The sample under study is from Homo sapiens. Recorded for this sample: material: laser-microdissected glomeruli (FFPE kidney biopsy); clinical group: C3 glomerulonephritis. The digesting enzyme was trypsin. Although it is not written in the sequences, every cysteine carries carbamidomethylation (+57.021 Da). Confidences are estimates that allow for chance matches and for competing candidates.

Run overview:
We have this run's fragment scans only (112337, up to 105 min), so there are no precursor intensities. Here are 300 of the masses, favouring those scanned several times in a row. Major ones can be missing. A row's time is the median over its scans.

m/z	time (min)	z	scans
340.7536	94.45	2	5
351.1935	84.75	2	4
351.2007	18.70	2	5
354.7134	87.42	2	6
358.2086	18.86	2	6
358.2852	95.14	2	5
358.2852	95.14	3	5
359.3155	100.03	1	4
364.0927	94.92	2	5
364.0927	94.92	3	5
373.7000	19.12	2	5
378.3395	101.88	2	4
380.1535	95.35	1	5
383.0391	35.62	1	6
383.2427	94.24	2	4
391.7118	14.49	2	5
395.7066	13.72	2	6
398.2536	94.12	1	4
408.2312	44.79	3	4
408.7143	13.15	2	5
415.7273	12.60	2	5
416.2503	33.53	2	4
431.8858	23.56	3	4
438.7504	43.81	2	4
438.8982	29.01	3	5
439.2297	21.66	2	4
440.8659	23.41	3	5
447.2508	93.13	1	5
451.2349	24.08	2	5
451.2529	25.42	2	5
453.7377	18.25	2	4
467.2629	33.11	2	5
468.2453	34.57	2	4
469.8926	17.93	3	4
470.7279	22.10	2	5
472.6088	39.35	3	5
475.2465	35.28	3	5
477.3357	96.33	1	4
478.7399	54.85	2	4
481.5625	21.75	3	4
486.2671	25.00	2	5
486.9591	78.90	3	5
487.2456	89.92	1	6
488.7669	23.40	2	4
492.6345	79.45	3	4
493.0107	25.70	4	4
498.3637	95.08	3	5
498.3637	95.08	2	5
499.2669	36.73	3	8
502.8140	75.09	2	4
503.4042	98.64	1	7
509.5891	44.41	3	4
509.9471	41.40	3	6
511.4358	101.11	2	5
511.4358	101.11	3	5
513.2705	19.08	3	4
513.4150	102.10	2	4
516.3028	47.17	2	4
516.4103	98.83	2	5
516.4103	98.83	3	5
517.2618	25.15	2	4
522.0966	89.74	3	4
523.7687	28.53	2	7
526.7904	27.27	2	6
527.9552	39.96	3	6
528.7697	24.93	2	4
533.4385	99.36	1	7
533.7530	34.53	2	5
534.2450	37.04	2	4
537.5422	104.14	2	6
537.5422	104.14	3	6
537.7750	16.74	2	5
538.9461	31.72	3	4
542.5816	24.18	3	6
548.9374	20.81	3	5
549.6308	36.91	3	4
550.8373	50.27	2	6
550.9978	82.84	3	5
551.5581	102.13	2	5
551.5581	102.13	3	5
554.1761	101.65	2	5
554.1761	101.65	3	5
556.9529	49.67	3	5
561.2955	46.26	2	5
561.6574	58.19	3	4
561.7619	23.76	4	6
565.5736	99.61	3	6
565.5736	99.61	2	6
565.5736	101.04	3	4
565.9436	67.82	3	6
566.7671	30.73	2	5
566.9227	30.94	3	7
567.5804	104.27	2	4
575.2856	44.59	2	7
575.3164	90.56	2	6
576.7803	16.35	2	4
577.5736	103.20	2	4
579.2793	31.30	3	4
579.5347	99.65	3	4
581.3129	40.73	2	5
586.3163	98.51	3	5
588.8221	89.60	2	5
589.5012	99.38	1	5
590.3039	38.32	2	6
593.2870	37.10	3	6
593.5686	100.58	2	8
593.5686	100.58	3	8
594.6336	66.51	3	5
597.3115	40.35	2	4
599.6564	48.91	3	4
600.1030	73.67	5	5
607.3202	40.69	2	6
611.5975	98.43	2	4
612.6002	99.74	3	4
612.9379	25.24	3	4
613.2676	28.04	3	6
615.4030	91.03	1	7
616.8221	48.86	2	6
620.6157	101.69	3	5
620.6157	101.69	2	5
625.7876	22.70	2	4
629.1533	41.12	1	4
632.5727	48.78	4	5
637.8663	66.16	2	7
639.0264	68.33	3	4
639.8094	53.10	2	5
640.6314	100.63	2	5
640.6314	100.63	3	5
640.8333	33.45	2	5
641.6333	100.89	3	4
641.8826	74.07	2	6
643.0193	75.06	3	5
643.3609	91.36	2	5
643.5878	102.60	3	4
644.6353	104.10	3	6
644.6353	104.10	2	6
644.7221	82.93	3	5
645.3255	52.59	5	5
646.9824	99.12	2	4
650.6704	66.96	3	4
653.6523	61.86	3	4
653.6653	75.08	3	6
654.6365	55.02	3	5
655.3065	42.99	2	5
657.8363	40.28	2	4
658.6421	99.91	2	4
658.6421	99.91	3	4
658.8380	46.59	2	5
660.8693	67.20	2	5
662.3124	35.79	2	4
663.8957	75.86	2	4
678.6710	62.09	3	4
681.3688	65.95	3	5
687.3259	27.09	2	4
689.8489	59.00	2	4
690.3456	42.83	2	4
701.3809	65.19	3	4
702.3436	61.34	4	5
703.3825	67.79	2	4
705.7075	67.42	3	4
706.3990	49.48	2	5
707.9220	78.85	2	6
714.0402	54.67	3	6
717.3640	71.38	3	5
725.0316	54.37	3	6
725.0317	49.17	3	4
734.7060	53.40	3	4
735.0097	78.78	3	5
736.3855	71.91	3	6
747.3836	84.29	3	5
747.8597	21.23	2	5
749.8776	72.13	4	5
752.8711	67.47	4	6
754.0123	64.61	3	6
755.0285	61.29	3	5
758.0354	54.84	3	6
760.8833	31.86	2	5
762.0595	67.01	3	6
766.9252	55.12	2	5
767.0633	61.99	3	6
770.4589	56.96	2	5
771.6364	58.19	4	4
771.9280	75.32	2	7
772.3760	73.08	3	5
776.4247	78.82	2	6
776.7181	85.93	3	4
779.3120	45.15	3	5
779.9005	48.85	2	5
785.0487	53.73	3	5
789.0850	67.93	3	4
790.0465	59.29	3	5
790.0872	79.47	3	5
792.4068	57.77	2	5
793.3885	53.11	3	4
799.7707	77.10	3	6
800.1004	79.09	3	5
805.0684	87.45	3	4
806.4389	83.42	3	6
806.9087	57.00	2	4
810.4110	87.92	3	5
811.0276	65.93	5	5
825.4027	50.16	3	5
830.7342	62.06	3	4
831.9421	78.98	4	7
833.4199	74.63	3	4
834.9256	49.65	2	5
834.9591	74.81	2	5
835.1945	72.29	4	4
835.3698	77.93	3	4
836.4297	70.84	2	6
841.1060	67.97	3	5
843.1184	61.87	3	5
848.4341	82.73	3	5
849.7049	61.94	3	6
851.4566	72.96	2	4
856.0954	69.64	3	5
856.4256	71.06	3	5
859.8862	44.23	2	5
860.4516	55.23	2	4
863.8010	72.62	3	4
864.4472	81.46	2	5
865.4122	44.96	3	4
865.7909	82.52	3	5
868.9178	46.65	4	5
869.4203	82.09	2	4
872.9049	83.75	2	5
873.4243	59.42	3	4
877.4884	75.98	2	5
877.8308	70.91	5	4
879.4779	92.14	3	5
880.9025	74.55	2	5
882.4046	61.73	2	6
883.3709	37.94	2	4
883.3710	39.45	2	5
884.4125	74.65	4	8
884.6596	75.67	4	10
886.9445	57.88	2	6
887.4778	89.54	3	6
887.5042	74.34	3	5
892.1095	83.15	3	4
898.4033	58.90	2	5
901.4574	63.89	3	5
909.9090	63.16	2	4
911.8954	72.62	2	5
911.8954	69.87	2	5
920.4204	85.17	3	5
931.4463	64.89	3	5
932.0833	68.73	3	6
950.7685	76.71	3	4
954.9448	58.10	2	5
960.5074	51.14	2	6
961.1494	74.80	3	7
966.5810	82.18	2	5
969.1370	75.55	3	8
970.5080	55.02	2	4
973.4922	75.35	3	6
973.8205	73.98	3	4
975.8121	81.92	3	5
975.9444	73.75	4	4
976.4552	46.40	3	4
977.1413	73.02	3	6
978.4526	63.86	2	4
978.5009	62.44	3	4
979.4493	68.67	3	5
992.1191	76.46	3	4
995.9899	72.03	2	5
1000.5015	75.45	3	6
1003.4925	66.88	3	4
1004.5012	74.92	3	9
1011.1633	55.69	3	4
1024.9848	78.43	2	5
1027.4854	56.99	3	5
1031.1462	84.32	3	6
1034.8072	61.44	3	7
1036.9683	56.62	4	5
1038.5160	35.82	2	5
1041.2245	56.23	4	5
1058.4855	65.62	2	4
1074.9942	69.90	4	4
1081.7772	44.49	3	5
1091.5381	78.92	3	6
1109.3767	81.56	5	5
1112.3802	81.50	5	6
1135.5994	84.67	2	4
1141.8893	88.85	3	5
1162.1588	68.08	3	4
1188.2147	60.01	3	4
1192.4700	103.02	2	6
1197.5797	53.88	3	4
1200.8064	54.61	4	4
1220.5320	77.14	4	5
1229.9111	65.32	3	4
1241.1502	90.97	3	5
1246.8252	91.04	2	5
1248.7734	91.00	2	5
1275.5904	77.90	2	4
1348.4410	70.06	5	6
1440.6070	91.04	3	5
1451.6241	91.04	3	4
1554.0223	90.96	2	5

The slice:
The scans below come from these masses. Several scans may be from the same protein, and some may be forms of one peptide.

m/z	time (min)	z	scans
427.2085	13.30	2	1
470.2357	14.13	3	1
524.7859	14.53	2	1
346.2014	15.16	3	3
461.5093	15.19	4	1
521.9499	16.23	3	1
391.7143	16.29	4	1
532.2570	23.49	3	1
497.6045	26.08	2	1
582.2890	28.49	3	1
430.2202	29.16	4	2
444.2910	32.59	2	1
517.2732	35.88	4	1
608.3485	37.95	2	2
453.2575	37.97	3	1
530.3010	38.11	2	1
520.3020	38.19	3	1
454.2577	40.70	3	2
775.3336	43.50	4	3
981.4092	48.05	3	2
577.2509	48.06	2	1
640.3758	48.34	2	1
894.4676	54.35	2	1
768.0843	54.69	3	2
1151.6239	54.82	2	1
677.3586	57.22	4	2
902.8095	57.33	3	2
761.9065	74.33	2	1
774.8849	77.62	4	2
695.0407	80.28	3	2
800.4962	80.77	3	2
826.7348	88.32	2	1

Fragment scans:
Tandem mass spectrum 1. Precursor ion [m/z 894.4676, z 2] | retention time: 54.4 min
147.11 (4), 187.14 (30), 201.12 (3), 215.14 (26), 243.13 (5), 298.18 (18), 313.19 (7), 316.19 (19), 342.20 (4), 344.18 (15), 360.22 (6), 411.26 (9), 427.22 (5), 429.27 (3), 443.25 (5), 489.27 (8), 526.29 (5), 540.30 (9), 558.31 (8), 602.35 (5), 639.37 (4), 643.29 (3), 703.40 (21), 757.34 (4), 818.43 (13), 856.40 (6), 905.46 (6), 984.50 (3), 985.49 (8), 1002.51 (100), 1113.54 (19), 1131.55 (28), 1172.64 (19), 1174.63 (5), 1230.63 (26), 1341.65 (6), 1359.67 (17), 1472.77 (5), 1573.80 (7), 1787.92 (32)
Likeliest peptide: TITLEVEPSDTIENVK, 99%
Fragment matches: 147.11 y1 | 187.14 a2 | 215.14 b2 | 243.13 internal LE | 298.18 b3-H2O | 316.19 b3 | 342.20 internal LEV | 344.18 internal TLE | 360.22 y3 | 411.26 b4-H2O | 429.27 b4 | 443.25 internal TLEV | 489.27 y4 | 540.30 b5-H2O | 558.31 b5 | 602.35 y5 | 639.37 b6-H2O | 643.29 internal PSDTIE | 703.40 y6 | 818.43 y7 | 905.46 y8 | 984.50 y9-H2O | 985.49 y9-NH3 | 1002.51 y9 | 1113.54 y10-H2O | 1131.55 y10 | 1230.63 y11 | 1341.65 y12-H2O | 1359.67 y12 | 1573.80 y14 | 1787.92 precursor

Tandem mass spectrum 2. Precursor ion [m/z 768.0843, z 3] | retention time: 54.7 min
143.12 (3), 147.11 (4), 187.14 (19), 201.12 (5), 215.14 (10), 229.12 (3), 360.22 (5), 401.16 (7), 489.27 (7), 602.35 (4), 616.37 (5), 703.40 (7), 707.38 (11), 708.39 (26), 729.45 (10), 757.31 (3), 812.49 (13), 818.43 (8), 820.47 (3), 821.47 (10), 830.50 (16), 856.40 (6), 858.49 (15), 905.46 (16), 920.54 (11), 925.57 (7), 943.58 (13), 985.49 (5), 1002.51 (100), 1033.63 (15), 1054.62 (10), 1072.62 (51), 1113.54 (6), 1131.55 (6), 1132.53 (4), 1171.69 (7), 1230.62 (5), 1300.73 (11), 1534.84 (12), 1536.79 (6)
Against scan 1, this peptide measures about 514.31 Da heavier. Shared peaks include scan 1's y4, y5, y6, y7, y8, y9, y10 and y11. Shifted by that mass: scan 1's b3 to 830.50 (b8 here), b4 to 943.58 (b9 here), b5 to 1072.62 (b10 here).
Likeliest peptide: TLTGK[Methyl]TITLEVEPSDTIENVK, 85%
Fragment matches: 147.11 y1 | 187.14 a2 | 201.12 internal EV-CO | 215.14 b2 | 229.12 internal EV | 360.22 y3 | 489.27 y4 | 602.35 y5 | 616.37 b6 | 703.40 y6 | 729.45 b7 | 812.49 b8-H2O | 818.43 y7 | 830.50 b8 | 905.46 y8 | 925.57 b9-H2O | 943.58 b9 | 985.49 y9-NH3 | 1002.51 y9 | 1054.62 b10-H2O | 1072.62 b10 | 1113.54 y10-H2O | 1131.55 y10 | 1171.69 b11 | 1230.62 y11 | 1300.73 b12

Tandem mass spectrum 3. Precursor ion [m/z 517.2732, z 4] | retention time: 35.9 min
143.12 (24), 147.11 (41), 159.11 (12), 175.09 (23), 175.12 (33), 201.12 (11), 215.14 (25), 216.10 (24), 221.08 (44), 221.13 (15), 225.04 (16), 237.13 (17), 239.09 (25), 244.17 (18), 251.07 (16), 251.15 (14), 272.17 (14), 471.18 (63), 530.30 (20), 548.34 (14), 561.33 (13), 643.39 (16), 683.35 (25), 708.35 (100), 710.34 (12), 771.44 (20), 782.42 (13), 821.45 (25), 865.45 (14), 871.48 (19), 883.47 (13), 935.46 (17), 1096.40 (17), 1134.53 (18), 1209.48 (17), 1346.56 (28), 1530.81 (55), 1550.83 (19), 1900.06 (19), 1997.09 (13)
Likeliest peptide: unassigned

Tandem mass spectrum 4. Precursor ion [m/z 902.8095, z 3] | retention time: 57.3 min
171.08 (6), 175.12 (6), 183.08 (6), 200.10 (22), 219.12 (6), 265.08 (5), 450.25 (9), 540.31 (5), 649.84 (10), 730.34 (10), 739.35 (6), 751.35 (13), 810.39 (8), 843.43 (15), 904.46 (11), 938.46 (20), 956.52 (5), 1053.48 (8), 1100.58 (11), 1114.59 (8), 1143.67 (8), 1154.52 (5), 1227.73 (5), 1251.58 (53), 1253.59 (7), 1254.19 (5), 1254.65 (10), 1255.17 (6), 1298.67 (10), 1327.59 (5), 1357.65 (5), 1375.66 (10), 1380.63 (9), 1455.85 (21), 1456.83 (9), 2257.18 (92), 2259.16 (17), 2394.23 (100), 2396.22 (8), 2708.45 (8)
Likeliest peptide: AQIHGGILRLPAVEPTDQAQYLCR, 99%
Fragment matches: 175.12 y1 | 183.08 b2-NH3 | 200.10 b2 | 450.25 b4 | 739.35 y5 | 810.39 y6 | 938.46 y7 | 1053.48 y8 | 1100.58 y19²⁺ | 1154.52 y9 | 1227.73 b12 | 1251.58 y10 | 1380.63 y11 | 1455.85 b14 | 2257.18 y20 | 2394.23 y21

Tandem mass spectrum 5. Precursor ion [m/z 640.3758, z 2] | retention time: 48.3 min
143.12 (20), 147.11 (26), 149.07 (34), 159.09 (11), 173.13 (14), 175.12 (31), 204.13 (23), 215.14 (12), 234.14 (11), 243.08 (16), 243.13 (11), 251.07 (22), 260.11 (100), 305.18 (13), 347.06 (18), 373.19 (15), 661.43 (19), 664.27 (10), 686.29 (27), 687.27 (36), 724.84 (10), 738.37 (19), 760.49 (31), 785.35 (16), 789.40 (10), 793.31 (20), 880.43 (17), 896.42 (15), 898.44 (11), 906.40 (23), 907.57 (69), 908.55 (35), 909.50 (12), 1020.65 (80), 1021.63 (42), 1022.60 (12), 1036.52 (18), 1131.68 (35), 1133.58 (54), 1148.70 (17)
Likeliest peptide: MQIFVK[Methyl]TLTGK, 85%
Fragment matches: 147.11 y1 | 204.13 y2 | 215.14 internal TL | 243.08 b2-NH3 | 260.11 b2 | 305.18 y3 | 373.19 b3 | 661.43 y6 | 760.49 y7 | 907.57 y8 | 1020.65 y9 | 1131.68 y10-NH3 | 1148.70 y10

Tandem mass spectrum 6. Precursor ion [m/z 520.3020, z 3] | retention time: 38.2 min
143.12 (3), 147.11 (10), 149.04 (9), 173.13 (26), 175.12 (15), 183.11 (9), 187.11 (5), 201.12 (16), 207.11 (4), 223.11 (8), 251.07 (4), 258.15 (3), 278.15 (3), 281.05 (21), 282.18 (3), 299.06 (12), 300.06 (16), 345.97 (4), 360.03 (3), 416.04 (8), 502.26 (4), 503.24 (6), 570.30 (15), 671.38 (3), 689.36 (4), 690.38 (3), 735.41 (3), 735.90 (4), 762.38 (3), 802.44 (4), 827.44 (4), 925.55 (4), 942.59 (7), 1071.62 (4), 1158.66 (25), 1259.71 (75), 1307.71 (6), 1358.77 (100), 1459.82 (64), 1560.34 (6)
Likeliest peptide: VTVTSEGGRGTLIIR, 99%
Fragment matches: 173.13 a2 | 175.12 y1 | 183.11 b2-H2O | 201.12 b2 | 282.18 b3-H2O | 671.38 y13-NH3²⁺ | 925.55 y9-NH3 | 942.59 y9 | 1071.62 y10 | 1158.66 y11 | 1259.71 y12 | 1358.77 y13 | 1459.82 y14

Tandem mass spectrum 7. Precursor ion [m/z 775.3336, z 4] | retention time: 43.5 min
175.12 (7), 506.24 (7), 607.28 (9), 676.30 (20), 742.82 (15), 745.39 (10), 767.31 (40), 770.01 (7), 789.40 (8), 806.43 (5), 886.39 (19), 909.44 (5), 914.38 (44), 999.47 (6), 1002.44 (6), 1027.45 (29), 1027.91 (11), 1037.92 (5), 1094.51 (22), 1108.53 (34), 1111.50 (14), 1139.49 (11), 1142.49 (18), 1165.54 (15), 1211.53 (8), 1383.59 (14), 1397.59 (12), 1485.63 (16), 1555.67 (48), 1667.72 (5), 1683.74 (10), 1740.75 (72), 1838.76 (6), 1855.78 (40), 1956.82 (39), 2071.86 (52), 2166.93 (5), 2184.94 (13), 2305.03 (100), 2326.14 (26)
Likeliest peptide: RFSDTCFLDTDGQATCDACAPGYTGRR, 99%
Fragment matches: 175.12 y1 | 506.24 b4 | 607.28 b5 | 742.82 y13²⁺ | 767.31 b6 | 789.40 y7-NH3 | 806.43 y7 | 886.39 a7 | 914.38 b7 | 1027.91 y19-NH3²⁺ | 1108.53 y10 | 1142.49 b9 | 1383.59 y12 | 1555.67 y14 | 1683.74 y15 | 1740.75 y16 | 1838.76 y17-NH3 | 1855.78 y17 | 1956.82 y18 | 2071.86 y19 | 2166.93 y20-H2O | 2184.94 y20

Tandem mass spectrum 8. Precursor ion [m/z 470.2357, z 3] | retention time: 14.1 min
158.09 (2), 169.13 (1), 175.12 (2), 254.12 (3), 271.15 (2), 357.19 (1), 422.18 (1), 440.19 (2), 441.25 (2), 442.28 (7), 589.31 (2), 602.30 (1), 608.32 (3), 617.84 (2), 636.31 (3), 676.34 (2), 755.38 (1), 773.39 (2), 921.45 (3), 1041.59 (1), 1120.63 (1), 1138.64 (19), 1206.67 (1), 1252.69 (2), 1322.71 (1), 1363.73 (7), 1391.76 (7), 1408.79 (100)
Likeliest peptide: ED[Dehydrated]GRPVPSGTQQR, 30%; alternatively E[Dehydrated]DGRPVPSGTQQR, 10%
Too few site-determining ions to place the modification firmly.
Fragment matches (first sequence): 158.09 y1-NH3 | 175.12 y1 | 422.18 b4-H2O | 440.19 b4 | 589.31 y5 | 608.32 a6 | 636.31 b6 | 676.34 y6 | 755.38 y7-H2O | 773.39 y7

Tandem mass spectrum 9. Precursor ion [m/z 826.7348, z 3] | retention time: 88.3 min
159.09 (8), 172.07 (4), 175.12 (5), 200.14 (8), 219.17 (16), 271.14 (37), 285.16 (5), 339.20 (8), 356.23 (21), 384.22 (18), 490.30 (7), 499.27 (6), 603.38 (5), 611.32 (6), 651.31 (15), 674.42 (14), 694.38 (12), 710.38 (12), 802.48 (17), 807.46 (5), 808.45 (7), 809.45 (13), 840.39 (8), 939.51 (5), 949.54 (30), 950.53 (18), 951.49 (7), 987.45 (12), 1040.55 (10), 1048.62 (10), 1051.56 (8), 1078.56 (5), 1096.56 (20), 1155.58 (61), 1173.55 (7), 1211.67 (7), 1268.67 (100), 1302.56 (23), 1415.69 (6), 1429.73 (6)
Likeliest peptide: RDLNPEDFWEIIGELGDGAFGK, 90%
Fragment matches: 159.09 immonium W | 499.27 b4 | 651.31 y7 | 840.39 b7 | 987.45 b8 | 1173.55 b9 | 1302.56 b10 | 1415.69 b11

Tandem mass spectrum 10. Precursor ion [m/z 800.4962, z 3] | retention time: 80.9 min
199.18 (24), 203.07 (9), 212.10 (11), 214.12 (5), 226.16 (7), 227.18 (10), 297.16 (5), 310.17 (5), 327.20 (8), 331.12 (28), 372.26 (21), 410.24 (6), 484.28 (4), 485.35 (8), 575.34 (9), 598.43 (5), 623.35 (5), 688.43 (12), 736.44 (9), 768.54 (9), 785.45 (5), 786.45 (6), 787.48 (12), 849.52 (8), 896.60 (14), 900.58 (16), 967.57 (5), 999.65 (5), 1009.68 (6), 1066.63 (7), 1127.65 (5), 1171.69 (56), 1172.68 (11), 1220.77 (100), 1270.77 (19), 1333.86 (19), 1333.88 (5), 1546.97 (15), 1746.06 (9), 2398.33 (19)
Likeliest peptide: LLGGVTIAQGGVLPNIQAVLLPKK, 99%
Fragment matches: 199.18 a2 | 212.10 internal PN | 214.12 internal GGV | 226.16 internal PK | 227.18 b2 | 327.20 internal LGGV | 372.26 y3 | 485.35 y4 | 598.43 y5 | 623.35 internal PNIQAV | 768.54 y7 | 896.60 y8 | 967.57 b11 | 1009.68 y9 | 1066.63 b12 | 1220.77 y11 | 1333.86 y12 | 1546.97 y15 | 1746.06 y17

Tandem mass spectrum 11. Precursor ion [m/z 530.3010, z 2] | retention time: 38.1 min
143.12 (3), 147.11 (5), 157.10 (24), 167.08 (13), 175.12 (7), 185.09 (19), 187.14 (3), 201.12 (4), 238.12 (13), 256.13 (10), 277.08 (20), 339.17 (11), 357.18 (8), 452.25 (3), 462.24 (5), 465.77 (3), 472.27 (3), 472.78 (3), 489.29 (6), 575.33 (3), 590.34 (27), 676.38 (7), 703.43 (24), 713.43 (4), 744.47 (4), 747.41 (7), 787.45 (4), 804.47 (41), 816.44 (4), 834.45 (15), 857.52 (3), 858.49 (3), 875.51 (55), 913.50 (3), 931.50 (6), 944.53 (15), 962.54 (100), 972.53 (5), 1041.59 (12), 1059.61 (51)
Likeliest peptide: PSATITWRK, 99%
Fragment matches: 147.11 y1 | 157.10 a2 | 167.08 b2-H2O | 185.09 b2 | 238.12 b3-H2O | 256.13 b3 | 339.17 b4-H2O | 357.18 b4 | 452.25 b5-H2O | 472.27 y3-NH3 | 489.29 y3 | 590.34 y4 | 703.43 y5 | 787.45 y6-NH3 | 804.47 y6 | 875.51 y7 | 913.50 b8 | 944.53 y8-H2O | 962.54 y8

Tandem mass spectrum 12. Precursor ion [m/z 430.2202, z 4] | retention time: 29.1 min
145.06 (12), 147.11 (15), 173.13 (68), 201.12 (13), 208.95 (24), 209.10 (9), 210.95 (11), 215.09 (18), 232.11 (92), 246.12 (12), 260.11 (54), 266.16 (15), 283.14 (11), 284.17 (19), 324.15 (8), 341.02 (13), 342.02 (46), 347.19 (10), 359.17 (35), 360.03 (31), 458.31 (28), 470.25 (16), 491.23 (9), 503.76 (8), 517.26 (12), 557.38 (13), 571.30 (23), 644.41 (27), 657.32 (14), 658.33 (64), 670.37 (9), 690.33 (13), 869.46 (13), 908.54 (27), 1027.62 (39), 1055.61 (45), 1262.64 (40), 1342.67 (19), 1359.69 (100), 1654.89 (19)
Likeliest peptide: CVVPGQAHAQVTWHK, 99%
Fragment matches: 147.11 y1 | 173.13 internal VT-CO | 201.12 internal VT | 209.10 internal AH | 232.11 a2 | 260.11 b2 | 266.16 y2-H2O | 283.14 internal PGQ | 284.17 y2 | 324.15 internal WH | 359.17 b3 | 470.25 y3 | 491.23 internal PGQAH | 503.76 y8²⁺ | 571.30 y4 | 670.37 y5 | 869.46 y7 | 1262.64 y11 | 1342.67 y12-NH3 | 1359.69 y12

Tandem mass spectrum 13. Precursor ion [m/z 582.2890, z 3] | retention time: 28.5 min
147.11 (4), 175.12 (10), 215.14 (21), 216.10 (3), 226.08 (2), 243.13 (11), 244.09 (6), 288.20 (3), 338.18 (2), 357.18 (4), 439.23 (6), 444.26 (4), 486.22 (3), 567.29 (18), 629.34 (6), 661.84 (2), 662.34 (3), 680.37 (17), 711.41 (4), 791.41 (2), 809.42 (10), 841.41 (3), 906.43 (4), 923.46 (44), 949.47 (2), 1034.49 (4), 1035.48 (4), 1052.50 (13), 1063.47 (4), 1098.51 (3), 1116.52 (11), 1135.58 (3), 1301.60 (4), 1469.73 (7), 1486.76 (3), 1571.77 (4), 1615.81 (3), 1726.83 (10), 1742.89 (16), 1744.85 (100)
Likeliest peptide: EEFWRRPDGQPATR, 90%
Fragment matches: 175.12 y1 | 444.26 y4 | 629.34 y6 | 661.84 y11-NH3²⁺ | 662.34 y11-NH3²⁺ isotope | 841.41 y8 | 1098.51 b8-H2O | 1116.52 b8 | 1301.60 b10 | 1469.73 y12-NH3 | 1486.76 y12 | 1615.81 y13 | 1744.85 precursor

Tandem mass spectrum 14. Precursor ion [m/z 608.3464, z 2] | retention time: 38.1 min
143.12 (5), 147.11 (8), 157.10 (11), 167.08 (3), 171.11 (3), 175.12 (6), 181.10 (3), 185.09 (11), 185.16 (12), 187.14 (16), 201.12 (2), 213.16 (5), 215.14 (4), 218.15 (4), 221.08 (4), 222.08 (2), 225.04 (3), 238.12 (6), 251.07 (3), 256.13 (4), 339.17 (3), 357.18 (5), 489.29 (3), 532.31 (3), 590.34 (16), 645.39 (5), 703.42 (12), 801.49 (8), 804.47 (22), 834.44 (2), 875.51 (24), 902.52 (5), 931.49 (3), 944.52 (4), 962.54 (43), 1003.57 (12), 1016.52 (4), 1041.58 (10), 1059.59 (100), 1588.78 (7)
Against scan 11, the neutral mass is about 156.09 Da heavier. Shared peaks include scan 11's y1, y3, y4, y5, y6, y7 and y8.
Likeliest peptide: GVPSATITWRK, 99%
Fragment matches: 147.11 y1 | 157.10 b2 | 167.08 internal PS-H2O | 185.09 internal PS | 187.14 internal TI-CO | 215.14 internal TI | 238.12 internal PSA-H2O | 256.13 internal PSA | 357.18 internal PSAT | 489.29 y3 | 590.34 y4 | 703.42 y5 | 804.47 y6 | 875.51 y7 | 944.52 y8-H2O | 962.54 y8 | 1041.58 y9-H2O | 1059.59 y9

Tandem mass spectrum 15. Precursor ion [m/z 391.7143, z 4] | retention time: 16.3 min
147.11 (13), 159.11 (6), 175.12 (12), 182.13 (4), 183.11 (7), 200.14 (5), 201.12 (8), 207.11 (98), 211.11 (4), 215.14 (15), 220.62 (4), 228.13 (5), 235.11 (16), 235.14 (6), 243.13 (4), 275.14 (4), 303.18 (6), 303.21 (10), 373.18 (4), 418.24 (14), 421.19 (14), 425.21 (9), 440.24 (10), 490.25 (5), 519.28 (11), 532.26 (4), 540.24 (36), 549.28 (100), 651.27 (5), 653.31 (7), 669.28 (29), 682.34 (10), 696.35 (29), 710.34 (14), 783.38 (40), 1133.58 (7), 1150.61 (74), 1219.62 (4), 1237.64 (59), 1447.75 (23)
Likeliest peptide: VQVSPERTQVHAGR, 90%
Fragment matches: 175.12 y1 | 200.14 a2 | 211.11 b2-NH3 | 220.62 y4²⁺ | 228.13 b2 | 303.18 y3 | 440.24 y4 | 1133.58 y10-NH3 | 1150.61 y10 | 1219.62 y11-H2O | 1237.64 y11 | 1447.75 y13-NH3

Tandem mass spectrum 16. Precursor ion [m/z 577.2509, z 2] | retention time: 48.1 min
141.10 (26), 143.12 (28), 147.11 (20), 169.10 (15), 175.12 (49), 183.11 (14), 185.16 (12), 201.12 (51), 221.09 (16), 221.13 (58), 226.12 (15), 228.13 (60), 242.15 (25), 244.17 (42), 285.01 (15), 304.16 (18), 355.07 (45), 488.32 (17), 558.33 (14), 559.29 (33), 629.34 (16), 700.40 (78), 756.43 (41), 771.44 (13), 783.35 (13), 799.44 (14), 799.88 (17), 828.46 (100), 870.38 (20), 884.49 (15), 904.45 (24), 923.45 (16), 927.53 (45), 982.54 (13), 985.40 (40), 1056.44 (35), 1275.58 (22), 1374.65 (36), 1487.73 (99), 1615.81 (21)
Likeliest peptide: PADSGEYVCR, 99%
Fragment matches: 141.10 a2 | 169.10 b2 | 175.12 y1 | 783.35 y6 | 870.38 y7 | 985.40 y8 | 1056.44 y9

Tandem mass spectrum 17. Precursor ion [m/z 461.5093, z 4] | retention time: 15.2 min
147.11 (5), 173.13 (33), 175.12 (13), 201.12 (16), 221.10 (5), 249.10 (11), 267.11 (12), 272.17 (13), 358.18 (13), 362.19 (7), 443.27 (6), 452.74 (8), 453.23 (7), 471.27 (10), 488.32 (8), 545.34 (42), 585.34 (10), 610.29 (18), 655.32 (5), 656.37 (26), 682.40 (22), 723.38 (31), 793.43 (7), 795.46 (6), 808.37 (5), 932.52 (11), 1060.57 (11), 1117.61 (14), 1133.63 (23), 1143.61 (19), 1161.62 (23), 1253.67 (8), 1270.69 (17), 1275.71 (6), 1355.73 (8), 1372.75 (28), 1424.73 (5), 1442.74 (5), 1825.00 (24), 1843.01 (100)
Likeliest peptide: RGGSLPARHQTHGSLLR, 99%
Fragment matches: 175.12 y1 | 358.18 b4 | 443.27 a5 | 471.27 b5 | 488.32 y4 | 545.34 y5 | 682.40 y6 | 795.46 b8 | 932.52 b9 | 1060.57 b10 | 1133.63 a11 | 1143.61 b11-H2O | 1161.62 b11 | 1275.71 y11 | 1372.75 y12 | 1424.73 b14-H2O | 1442.74 b14 | 1843.01 precursor

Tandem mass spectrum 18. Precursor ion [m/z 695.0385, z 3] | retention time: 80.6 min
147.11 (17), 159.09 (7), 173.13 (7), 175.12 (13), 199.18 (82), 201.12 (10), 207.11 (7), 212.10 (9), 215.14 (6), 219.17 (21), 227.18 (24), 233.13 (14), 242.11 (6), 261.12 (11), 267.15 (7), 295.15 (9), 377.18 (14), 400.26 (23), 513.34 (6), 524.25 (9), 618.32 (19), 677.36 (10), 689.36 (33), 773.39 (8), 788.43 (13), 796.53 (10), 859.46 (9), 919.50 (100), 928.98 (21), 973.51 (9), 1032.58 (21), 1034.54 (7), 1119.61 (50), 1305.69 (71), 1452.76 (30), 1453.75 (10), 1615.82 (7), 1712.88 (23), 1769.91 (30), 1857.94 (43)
Likeliest peptide: LLSGPYFWSLPSRFLGDK, 99%
Fragment matches: 147.11 y1 | 159.09 immonium W | 173.13 internal LS-CO | 199.18 a2 | 201.12 internal LS | 227.18 b2 | 233.13 internal PY-CO | 242.11 internal SGP | 261.12 internal PY | 689.36 precursor-NH3³⁺ | 919.50 y8 | 928.98 y16²⁺ | 1032.58 y9 | 1119.61 y10 | 1305.69 y11 | 1452.76 y12 | 1615.82 y13 | 1712.88 y14 | 1769.91 y15

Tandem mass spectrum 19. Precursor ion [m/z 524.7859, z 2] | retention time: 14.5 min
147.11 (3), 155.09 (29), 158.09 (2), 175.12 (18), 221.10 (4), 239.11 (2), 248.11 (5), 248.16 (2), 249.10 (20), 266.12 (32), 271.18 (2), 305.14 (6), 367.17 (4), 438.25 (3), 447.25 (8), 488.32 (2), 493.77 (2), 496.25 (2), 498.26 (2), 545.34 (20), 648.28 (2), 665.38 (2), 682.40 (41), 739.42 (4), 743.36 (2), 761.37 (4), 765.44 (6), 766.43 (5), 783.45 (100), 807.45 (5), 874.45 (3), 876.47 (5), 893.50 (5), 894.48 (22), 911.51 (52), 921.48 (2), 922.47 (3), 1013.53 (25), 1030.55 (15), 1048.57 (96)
Compared with scan 17, the neutral mass is about 794.45 Da lighter. The peaks in common include that scan's y1, y4, y5 and y6. Moved by the same mass: that scan's b10 to 266.12 (b2 here), b11 to 367.17 (b3 here), b14 to 648.28 (b6 here).
Likeliest peptide: HQTHGSLLR, 99%
Fragment matches: 158.09 y1-NH3 | 175.12 y1 | 221.10 internal TH-H2O | 239.11 internal TH | 248.11 b2-H2O | 249.10 b2-NH3 | 266.12 b2 | 271.18 y2-NH3 | 367.17 b3 | 447.25 y8-H2O²⁺ | 488.32 y4 | 545.34 y5 | 648.28 b6 | 665.38 y6-NH3 | 682.40 y6 | 743.36 b7-H2O | 761.37 b7 | 765.44 y7-H2O | 783.45 y7 | 874.45 b8 | 893.50 y8-H2O | 894.48 y8-NH3 | 911.51 y8 | 1048.57 precursor

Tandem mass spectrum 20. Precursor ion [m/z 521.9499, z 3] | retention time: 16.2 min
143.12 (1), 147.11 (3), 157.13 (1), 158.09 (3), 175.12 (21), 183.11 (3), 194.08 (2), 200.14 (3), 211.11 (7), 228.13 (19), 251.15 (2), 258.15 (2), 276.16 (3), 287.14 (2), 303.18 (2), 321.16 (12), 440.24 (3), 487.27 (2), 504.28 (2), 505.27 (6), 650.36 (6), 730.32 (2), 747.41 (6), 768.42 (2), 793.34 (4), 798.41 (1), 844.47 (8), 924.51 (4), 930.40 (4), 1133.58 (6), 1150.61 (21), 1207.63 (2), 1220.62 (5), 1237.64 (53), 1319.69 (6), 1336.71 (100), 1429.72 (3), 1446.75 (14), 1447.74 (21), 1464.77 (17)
The same neutral mass as scan 15, in a different charge state and at about the same time. The peaks in common include that scan's b2, y1, y3, y4, y10 and y11.
Likeliest peptide: VQVSPERTQVHAGR, 99%
Fragment matches: 158.09 y1-NH3 | 175.12 y1 | 200.14 a2 | 211.11 b2-NH3 | 228.13 b2 | 303.18 y3 | 440.24 y4 | 768.42 y7 | 924.51 y8 | 1133.58 y10-NH3 | 1150.61 y10 | 1220.62 y11-NH3 | 1237.64 y11 | 1319.69 y12-NH3 | 1336.71 y12 | 1446.75 y13-H2O | 1447.74 y13-NH3 | 1464.77 y13

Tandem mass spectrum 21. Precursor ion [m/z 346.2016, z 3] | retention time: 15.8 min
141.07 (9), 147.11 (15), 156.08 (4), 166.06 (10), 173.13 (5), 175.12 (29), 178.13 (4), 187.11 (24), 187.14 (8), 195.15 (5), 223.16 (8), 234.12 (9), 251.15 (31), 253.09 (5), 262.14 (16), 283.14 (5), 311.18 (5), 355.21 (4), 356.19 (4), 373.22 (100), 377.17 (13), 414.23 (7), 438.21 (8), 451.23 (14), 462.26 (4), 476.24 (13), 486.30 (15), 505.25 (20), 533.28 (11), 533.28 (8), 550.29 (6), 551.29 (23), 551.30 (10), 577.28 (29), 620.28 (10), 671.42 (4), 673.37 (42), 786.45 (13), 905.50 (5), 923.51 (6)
Likeliest peptide: LHN[Deamidated]GKLPTR, 98%
Fragment matches: 175.12 y1 | 187.11 y3²⁺ | 223.16 a2 | 251.15 b2 | 253.09 internal HN[Deamidated] | 355.21 y3-H2O | 356.19 y3-NH3 | 373.22 y3 | 414.23 internal N[Deamidated]GKL | 438.21 internal HN[Deamidated]GK | 462.26 y8²⁺ | 486.30 y4 | 533.28 b5-H2O | 551.29 b5 | 671.42 y6 | 786.45 y7 | 905.50 y8-H2O | 923.51 y8

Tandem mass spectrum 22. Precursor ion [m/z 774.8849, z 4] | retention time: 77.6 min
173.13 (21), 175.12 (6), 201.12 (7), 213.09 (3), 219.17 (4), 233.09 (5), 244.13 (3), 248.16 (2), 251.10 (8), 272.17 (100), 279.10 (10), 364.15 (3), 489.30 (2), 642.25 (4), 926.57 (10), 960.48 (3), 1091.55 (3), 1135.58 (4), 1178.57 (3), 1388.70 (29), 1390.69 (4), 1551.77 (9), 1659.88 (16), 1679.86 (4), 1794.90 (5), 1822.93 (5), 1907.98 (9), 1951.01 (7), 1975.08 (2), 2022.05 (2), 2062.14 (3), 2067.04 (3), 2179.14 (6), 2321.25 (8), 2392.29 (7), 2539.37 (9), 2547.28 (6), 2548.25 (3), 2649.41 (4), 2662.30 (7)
Likeliest peptide: YDTDFYILDKYPLAVRPFYTMPDPR, 90%
Fragment matches: 175.12 y1 | 213.09 internal PD | 244.13 internal DK | 251.10 a2 | 272.17 y2 | 279.10 b2 | 364.15 internal TDF | 642.25 b5 | 1659.88 y14 | 1822.93 y15 | 1951.01 y16 | 2179.14 y18

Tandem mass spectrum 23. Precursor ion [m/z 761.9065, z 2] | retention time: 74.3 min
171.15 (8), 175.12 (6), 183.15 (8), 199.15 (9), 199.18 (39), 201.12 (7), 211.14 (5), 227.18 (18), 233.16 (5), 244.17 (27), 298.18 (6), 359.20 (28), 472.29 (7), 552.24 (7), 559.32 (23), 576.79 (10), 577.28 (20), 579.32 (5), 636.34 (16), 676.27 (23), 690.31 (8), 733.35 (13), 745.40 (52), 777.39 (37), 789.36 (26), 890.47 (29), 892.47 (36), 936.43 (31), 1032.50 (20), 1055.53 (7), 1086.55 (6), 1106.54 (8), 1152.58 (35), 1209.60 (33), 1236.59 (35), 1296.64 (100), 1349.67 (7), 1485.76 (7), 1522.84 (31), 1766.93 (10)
Relative to scan 18, this peptide measures about 560.30 Da lighter. Recurring here: scan 18's b2. Shifted by that mass: scan 18's y8 to 359.20 (y3 here), y9 to 472.29 (y4 here), y10 to 559.32 (y5 here), y11 to 745.40 (y6 here), y12 to 892.47 (y7 here).
Likeliest peptide: LLSGPYFWSLPSR, 99%
Fragment matches: 175.12 y1 | 199.18 a2 | 201.12 internal LS | 227.18 b2 | 298.18 internal SLP | 359.20 y3 | 472.29 y4 | 559.32 y5 | 576.79 y9²⁺ | 745.40 y6 | 892.47 y7 | 1055.53 y8 | 1152.58 y9 | 1209.60 y10 | 1296.64 y11
Probable co-eluting peptide: IPEAPAGPPSDFGLFLSDDDPK (3+, m/z 762.37): 211.14 b2 | 244.17 y2 | 636.34 b7 | 789.36 y7 | 936.43 y8 | 1032.50 b11 | 1106.54 y10 | 1236.59 b13 | 1349.67 b14

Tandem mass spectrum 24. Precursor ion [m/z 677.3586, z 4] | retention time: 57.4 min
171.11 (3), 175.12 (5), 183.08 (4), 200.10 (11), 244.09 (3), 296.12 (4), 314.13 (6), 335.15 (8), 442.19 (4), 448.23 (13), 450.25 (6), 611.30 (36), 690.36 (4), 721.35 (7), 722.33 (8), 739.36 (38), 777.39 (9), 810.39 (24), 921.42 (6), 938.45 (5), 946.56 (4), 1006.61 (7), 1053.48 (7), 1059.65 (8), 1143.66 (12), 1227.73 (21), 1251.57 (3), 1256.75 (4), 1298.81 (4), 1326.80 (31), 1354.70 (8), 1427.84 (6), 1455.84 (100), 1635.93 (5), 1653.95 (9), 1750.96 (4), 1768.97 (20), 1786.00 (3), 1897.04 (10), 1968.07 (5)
Same neutral mass as scan 4, at another charge and at about the same time. Recurring here: that scan's b12, b14, y1, y5, y6, y7, y8 and y10.
Likeliest peptide: AQIHGGILRLPAVEPTDQAQYLCR, 99%
Fragment matches: 171.11 internal GI | 175.12 y1 | 183.08 b2-NH3 | 200.10 b2 | 244.09 internal DQ | 296.12 internal PTD-H2O | 314.13 internal PTD | 335.15 y2 | 442.19 internal PTDQ | 448.23 y3 | 450.25 b4 | 611.30 y4 | 722.33 y5-NH3 | 739.36 y5 | 810.39 y6 | 921.42 y7-NH3 | 938.45 y7 | 946.56 b9 | 1053.48 y8 | 1059.65 b10 | 1227.73 b12 | 1251.57 y10 | 1298.81 a13 | 1326.80 b13 | 1427.84 a14 | 1455.84 b14 | 1635.93 b16-H2O | 1653.95 b16 | 1750.96 b17-H2O | 1768.97 b17 | 1897.04 b18 | 1968.07 b19

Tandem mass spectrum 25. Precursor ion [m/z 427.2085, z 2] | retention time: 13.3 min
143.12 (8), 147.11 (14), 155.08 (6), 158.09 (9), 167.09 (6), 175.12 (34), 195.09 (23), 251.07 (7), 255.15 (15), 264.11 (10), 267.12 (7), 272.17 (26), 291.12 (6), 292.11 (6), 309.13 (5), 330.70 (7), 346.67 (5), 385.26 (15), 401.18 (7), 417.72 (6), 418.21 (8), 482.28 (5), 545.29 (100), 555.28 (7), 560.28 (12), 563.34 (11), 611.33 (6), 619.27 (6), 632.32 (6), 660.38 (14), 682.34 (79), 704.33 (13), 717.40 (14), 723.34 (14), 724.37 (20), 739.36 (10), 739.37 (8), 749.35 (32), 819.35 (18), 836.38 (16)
Likeliest peptide: NGHCIPR, 99%
Fragment matches: 158.09 y1-NH3 | 167.09 internal GH-CO | 175.12 y1 | 195.09 internal GH | 255.15 y2-NH3 | 272.17 y2 | 291.12 b3-H2O | 292.11 b3-NH3 | 309.13 b3 | 385.26 y3 | 545.29 y4 | 682.34 y5 | 739.37 y6

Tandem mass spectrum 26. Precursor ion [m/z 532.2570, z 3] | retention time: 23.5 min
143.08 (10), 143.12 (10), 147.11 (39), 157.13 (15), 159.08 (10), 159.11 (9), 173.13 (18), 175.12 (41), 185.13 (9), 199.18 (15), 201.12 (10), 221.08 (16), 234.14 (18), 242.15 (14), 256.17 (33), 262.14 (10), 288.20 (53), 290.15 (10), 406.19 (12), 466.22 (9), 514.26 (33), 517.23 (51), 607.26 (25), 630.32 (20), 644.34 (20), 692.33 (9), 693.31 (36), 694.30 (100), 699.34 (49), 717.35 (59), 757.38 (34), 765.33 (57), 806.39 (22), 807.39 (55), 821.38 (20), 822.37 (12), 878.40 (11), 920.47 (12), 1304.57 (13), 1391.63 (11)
Likeliest peptide: RASSDLSIASSEEDK, 99%
Fragment matches: 147.11 y1 | 157.13 internal IA-CO | 159.08 internal AS | 173.13 internal LS-CO | 185.13 internal IA | 201.12 internal LS | 262.14 y2 | 517.23 b5 | 607.26 y5 | 630.32 b6 | 699.34 b7-H2O | 717.35 b7 | 765.33 y7 | 878.40 y8
Probable co-eluting peptide: AAIISAEGDSK (2+, m/z 531.28): 143.08 b2 | 234.14 y2 | 256.17 b3 | 406.19 y4 | 693.31 y7 | 806.39 y8

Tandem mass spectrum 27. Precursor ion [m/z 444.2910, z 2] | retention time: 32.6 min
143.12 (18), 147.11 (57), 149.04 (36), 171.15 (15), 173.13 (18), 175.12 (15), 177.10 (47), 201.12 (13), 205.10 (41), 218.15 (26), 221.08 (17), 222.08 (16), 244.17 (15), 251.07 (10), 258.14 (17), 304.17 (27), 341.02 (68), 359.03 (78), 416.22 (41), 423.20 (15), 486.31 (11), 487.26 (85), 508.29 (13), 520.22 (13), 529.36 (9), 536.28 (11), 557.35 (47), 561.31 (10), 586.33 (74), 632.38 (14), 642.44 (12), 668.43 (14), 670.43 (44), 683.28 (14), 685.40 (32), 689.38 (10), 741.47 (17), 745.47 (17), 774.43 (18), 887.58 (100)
Likeliest peptide: LKAMLLAK, 85%
Fragment matches: 147.11 y1 | 201.12 y2-NH3 | 218.15 y2 | 557.35 b5 | 642.44 a6 | 670.43 b6 | 741.47 b7 | 887.58 precursor

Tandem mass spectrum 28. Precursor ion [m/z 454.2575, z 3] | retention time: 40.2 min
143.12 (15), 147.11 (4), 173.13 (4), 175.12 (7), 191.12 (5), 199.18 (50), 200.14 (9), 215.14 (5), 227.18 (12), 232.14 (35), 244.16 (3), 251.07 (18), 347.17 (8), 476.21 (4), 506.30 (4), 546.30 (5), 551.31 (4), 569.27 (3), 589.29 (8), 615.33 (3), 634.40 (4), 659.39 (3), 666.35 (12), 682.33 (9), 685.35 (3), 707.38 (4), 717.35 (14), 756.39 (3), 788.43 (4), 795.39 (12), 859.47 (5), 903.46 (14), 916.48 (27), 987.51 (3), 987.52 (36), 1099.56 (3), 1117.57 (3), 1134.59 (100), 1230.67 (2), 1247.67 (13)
Likeliest peptide: LIFAGK[Methyl]QLEDGR, 90%
Fragment matches: 175.12 y1 | 199.18 a2 | 200.14 internal GK[Methyl] | 227.18 b2 | 232.14 y2 | 347.17 y3 | 476.21 y4 | 589.29 y5 | 615.33 y11-H2O²⁺ | 717.35 y6 | 859.47 y7 | 916.48 y8 | 987.52 y9 | 1117.57 y10-NH3 | 1134.59 y10 | 1247.67 y11

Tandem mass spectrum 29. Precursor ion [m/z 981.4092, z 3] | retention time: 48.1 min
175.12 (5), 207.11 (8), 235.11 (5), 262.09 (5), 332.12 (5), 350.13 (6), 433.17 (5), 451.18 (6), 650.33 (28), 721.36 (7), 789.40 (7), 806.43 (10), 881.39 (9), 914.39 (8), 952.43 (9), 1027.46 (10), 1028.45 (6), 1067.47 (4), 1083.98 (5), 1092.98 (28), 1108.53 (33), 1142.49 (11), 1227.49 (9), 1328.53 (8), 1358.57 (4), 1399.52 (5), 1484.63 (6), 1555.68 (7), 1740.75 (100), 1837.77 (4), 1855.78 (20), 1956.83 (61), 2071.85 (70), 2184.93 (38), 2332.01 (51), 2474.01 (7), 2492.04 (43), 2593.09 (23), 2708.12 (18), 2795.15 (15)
Against scan 7, the neutral mass is about 156.10 Da lighter. Shared peaks include scan 7's y7, y10, y14, y16, y17, y18, y19 and y20. Moved by the same mass: scan 7's b4 to 350.13 (b3 here), b5 to 451.18 (b4 here).
Likeliest peptide: FSDTCFLDTDGQATCDACAPGYTGRR, 95%
Fragment matches: 175.12 y1 | 207.11 a2 | 235.11 b2 | 262.09 internal TC | 332.12 b3-H2O | 350.13 b3 | 433.17 b4-H2O | 451.18 b4 | 789.40 y7-NH3 | 806.43 y7 | 1083.98 y20-H2O²⁺ | 1092.98 y20²⁺ | 1108.53 y10 | 1484.63 y13 | 1555.68 y14 | 1740.75 y16 | 1837.77 y17-H2O | 1855.78 y17 | 1956.83 y18 | 2071.85 y19 | 2184.93 y20 | 2332.01 y21 | 2474.01 y22-H2O | 2492.04 y22 | 2593.09 y23 | 2708.12 y24 | 2795.15 y25

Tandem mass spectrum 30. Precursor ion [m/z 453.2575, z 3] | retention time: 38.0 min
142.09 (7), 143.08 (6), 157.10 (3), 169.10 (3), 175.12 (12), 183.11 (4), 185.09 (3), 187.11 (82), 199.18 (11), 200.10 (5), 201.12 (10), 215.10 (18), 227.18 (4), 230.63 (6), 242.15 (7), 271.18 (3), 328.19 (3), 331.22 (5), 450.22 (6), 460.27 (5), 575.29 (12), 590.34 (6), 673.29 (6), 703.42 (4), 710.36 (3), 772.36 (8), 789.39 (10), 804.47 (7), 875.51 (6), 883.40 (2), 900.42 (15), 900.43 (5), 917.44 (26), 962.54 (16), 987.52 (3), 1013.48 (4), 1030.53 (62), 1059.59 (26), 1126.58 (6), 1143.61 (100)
Relative to scan 14, the neutral mass is about 142.07 Da heavier. The peaks in common include scan 14's y4, y5, y6, y7, y8 and y9.
Likeliest peptide: AAGVPSATITWRK, 90%
Fragment matches: 143.08 b2 | 200.10 b3 | 590.34 y4 | 703.42 y5 | 804.47 y6 | 875.51 y7 | 962.54 y8 | 1059.59 y9
Probable co-eluting peptide: DVLLQVDDERR (3+, m/z 453.24): 175.12 y1 | 215.10 b2 | 328.19 b3 | 331.22 y2 | 575.29 y4 | 789.39 y6 | 917.44 y7 | 1030.53 y8 | 1143.61 y9

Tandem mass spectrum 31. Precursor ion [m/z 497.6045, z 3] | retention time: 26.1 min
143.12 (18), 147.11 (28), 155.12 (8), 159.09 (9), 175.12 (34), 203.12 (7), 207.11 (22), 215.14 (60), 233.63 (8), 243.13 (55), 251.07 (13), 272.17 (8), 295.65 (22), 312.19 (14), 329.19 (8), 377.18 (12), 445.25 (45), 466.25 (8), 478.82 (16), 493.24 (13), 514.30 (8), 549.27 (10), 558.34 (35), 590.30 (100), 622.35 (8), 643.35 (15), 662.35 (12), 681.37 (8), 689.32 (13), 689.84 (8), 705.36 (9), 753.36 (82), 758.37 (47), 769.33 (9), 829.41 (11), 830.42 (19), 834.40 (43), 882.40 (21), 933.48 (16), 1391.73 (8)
Likeliest peptide: VMSK[Methyl]SSAEVIAQAR, 35%
Fragment matches: 175.12 y1 | 203.12 a2 | 445.25 y4 | 558.34 y5 | 705.36 b7 | 834.40 b8 | 933.48 b9 | 1391.73 y13

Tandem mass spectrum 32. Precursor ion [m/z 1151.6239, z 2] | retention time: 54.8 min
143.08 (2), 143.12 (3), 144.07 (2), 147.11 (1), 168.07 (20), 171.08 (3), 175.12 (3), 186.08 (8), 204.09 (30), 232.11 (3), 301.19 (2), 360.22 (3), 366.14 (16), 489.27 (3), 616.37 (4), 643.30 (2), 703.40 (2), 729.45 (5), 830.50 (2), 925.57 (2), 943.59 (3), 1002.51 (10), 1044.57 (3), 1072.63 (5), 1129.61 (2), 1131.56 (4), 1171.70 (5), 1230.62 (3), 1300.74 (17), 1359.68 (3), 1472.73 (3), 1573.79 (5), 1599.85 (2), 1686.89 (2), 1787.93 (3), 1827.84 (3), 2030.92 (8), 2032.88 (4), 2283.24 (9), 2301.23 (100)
The same neutral mass as scan 2, at another charge and at about the same time. The peaks in common include that scan's b12, y1, y3, y4, y6, y9, y10 and y11.
Likeliest peptide: TLTGK[Methyl]TITLEVEPSDTIENVK, 85%
Fragment matches: 147.11 y1 | 301.19 internal TGK[Methyl] | 360.22 y3 | 489.27 y4 | 616.37 b6 | 643.30 internal PSDTIE | 703.40 y6 | 729.45 b7 | 830.50 b8 | 925.57 b9-H2O | 943.59 b9 | 1002.51 y9 | 1044.57 y19²⁺ | 1072.63 b10 | 1131.56 y10 | 1171.70 b11 | 1230.62 y11 | 1300.74 b12 | 1359.68 y12 | 1472.73 y13 | 1573.79 y14 | 1599.85 b15 | 1686.89 y15 | 1787.93 y16

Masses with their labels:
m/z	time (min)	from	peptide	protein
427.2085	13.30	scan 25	NGHCIPR	HSPG2
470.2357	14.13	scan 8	ED[Dehydrated]GRPVPSGTQQR (only a guess)	HSPG2, if the peptide is right
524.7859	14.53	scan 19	HQTHGSLLR	HSPG2
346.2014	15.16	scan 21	LHN[Deamidated]GKLPTR	HSPG2
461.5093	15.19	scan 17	RGGSLPARHQTHGSLLR	HSPG2
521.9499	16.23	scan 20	VQVSPERTQVHAGR	HSPG2
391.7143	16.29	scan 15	VQVSPERTQVHAGR	HSPG2
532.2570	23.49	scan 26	RASSDLSIASSEEDK	SLK
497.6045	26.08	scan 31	VMSK[Methyl]SSAEVIAQAR (only a guess)	DPYSL2, if the peptide is right
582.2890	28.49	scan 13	EEFWRRPDGQPATR	HSPG2
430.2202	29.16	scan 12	CVVPGQAHAQVTWHK	HSPG2
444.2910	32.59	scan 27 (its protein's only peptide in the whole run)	LKAMLLAK	AVIL (rests on one peptide)
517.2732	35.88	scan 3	unlabelled	-
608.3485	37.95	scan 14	GVPSATITWRK	HSPG2
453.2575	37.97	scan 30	AAGVPSATITWRK	HSPG2
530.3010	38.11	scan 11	PSATITWRK	HSPG2
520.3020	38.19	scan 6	VTVTSEGGRGTLIIR	HSPG2
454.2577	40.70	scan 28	LIFAGK[Methyl]QLEDGR	UBA52 (or a close relative)
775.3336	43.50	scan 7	RFSDTCFLDTDGQATCDACAPGYTGRR	HSPG2
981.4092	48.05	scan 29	FSDTCFLDTDGQATCDACAPGYTGRR	HSPG2
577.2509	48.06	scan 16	PADSGEYVCR	HSPG2
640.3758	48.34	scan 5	MQIFVK[Methyl]TLTGK	UBA52 (or a close relative)
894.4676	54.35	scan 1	TITLEVEPSDTIENVK	UBA52 (or a close relative)
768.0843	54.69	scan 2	TLTGK[Methyl]TITLEVEPSDTIENVK	UBA52 (or a close relative)
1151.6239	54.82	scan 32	TLTGK[Methyl]TITLEVEPSDTIENVK	UBA52 (or a close relative)
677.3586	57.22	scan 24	AQIHGGILRLPAVEPTDQAQYLCR	HSPG2
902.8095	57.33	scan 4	AQIHGGILRLPAVEPTDQAQYLCR	HSPG2
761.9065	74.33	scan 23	LLSGPYFWSLPSR	HSPG2
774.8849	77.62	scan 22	YDTDFYILDKYPLAVRPFYTMPDPR	DARS1
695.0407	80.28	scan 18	LLSGPYFWSLPSRFLGDK	HSPG2
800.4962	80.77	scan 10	LLGGVTIAQGGVLPNIQAVLLPKK	H2AX (or a close relative)
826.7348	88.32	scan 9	RDLNPEDFWEIIGELGDGAFGK	SLK

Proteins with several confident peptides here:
- Scans 1, 2, 5, 28 and 32: 4 peptides of Ubiquitin-ribosomal protein eL40 fusion protein (UBA52, P62987). These scans cover residues 1-27 and 43-54 of its 128 residues. Each could also come from a close relative.
- Scans 4, 6, 7, 11, 12, 13, 14, 15, 16, 17, 18, 19, 20, 21, 23, 24, 25, 29 and 30: 17 peptides of Basement membrane-specific heparan sulfate proteoglycan core protein (HSPG2, P98160). These scans cover residues 294-300, 453-467, 824-850, 984-1001, 1465-1478, 1809-1817, 1911-1934, 1958-1971, 1979-1991, 2109-2118 and 2173-2204 of its 4391 residues. Scan 8 may belong here too.
- Scans 9 and 26: 2 peptides of STE20-like serine/threonine-protein kinase (SLK, Q9H2G2). These scans cover residues 26-47 and 338-352 of its 1235 residues.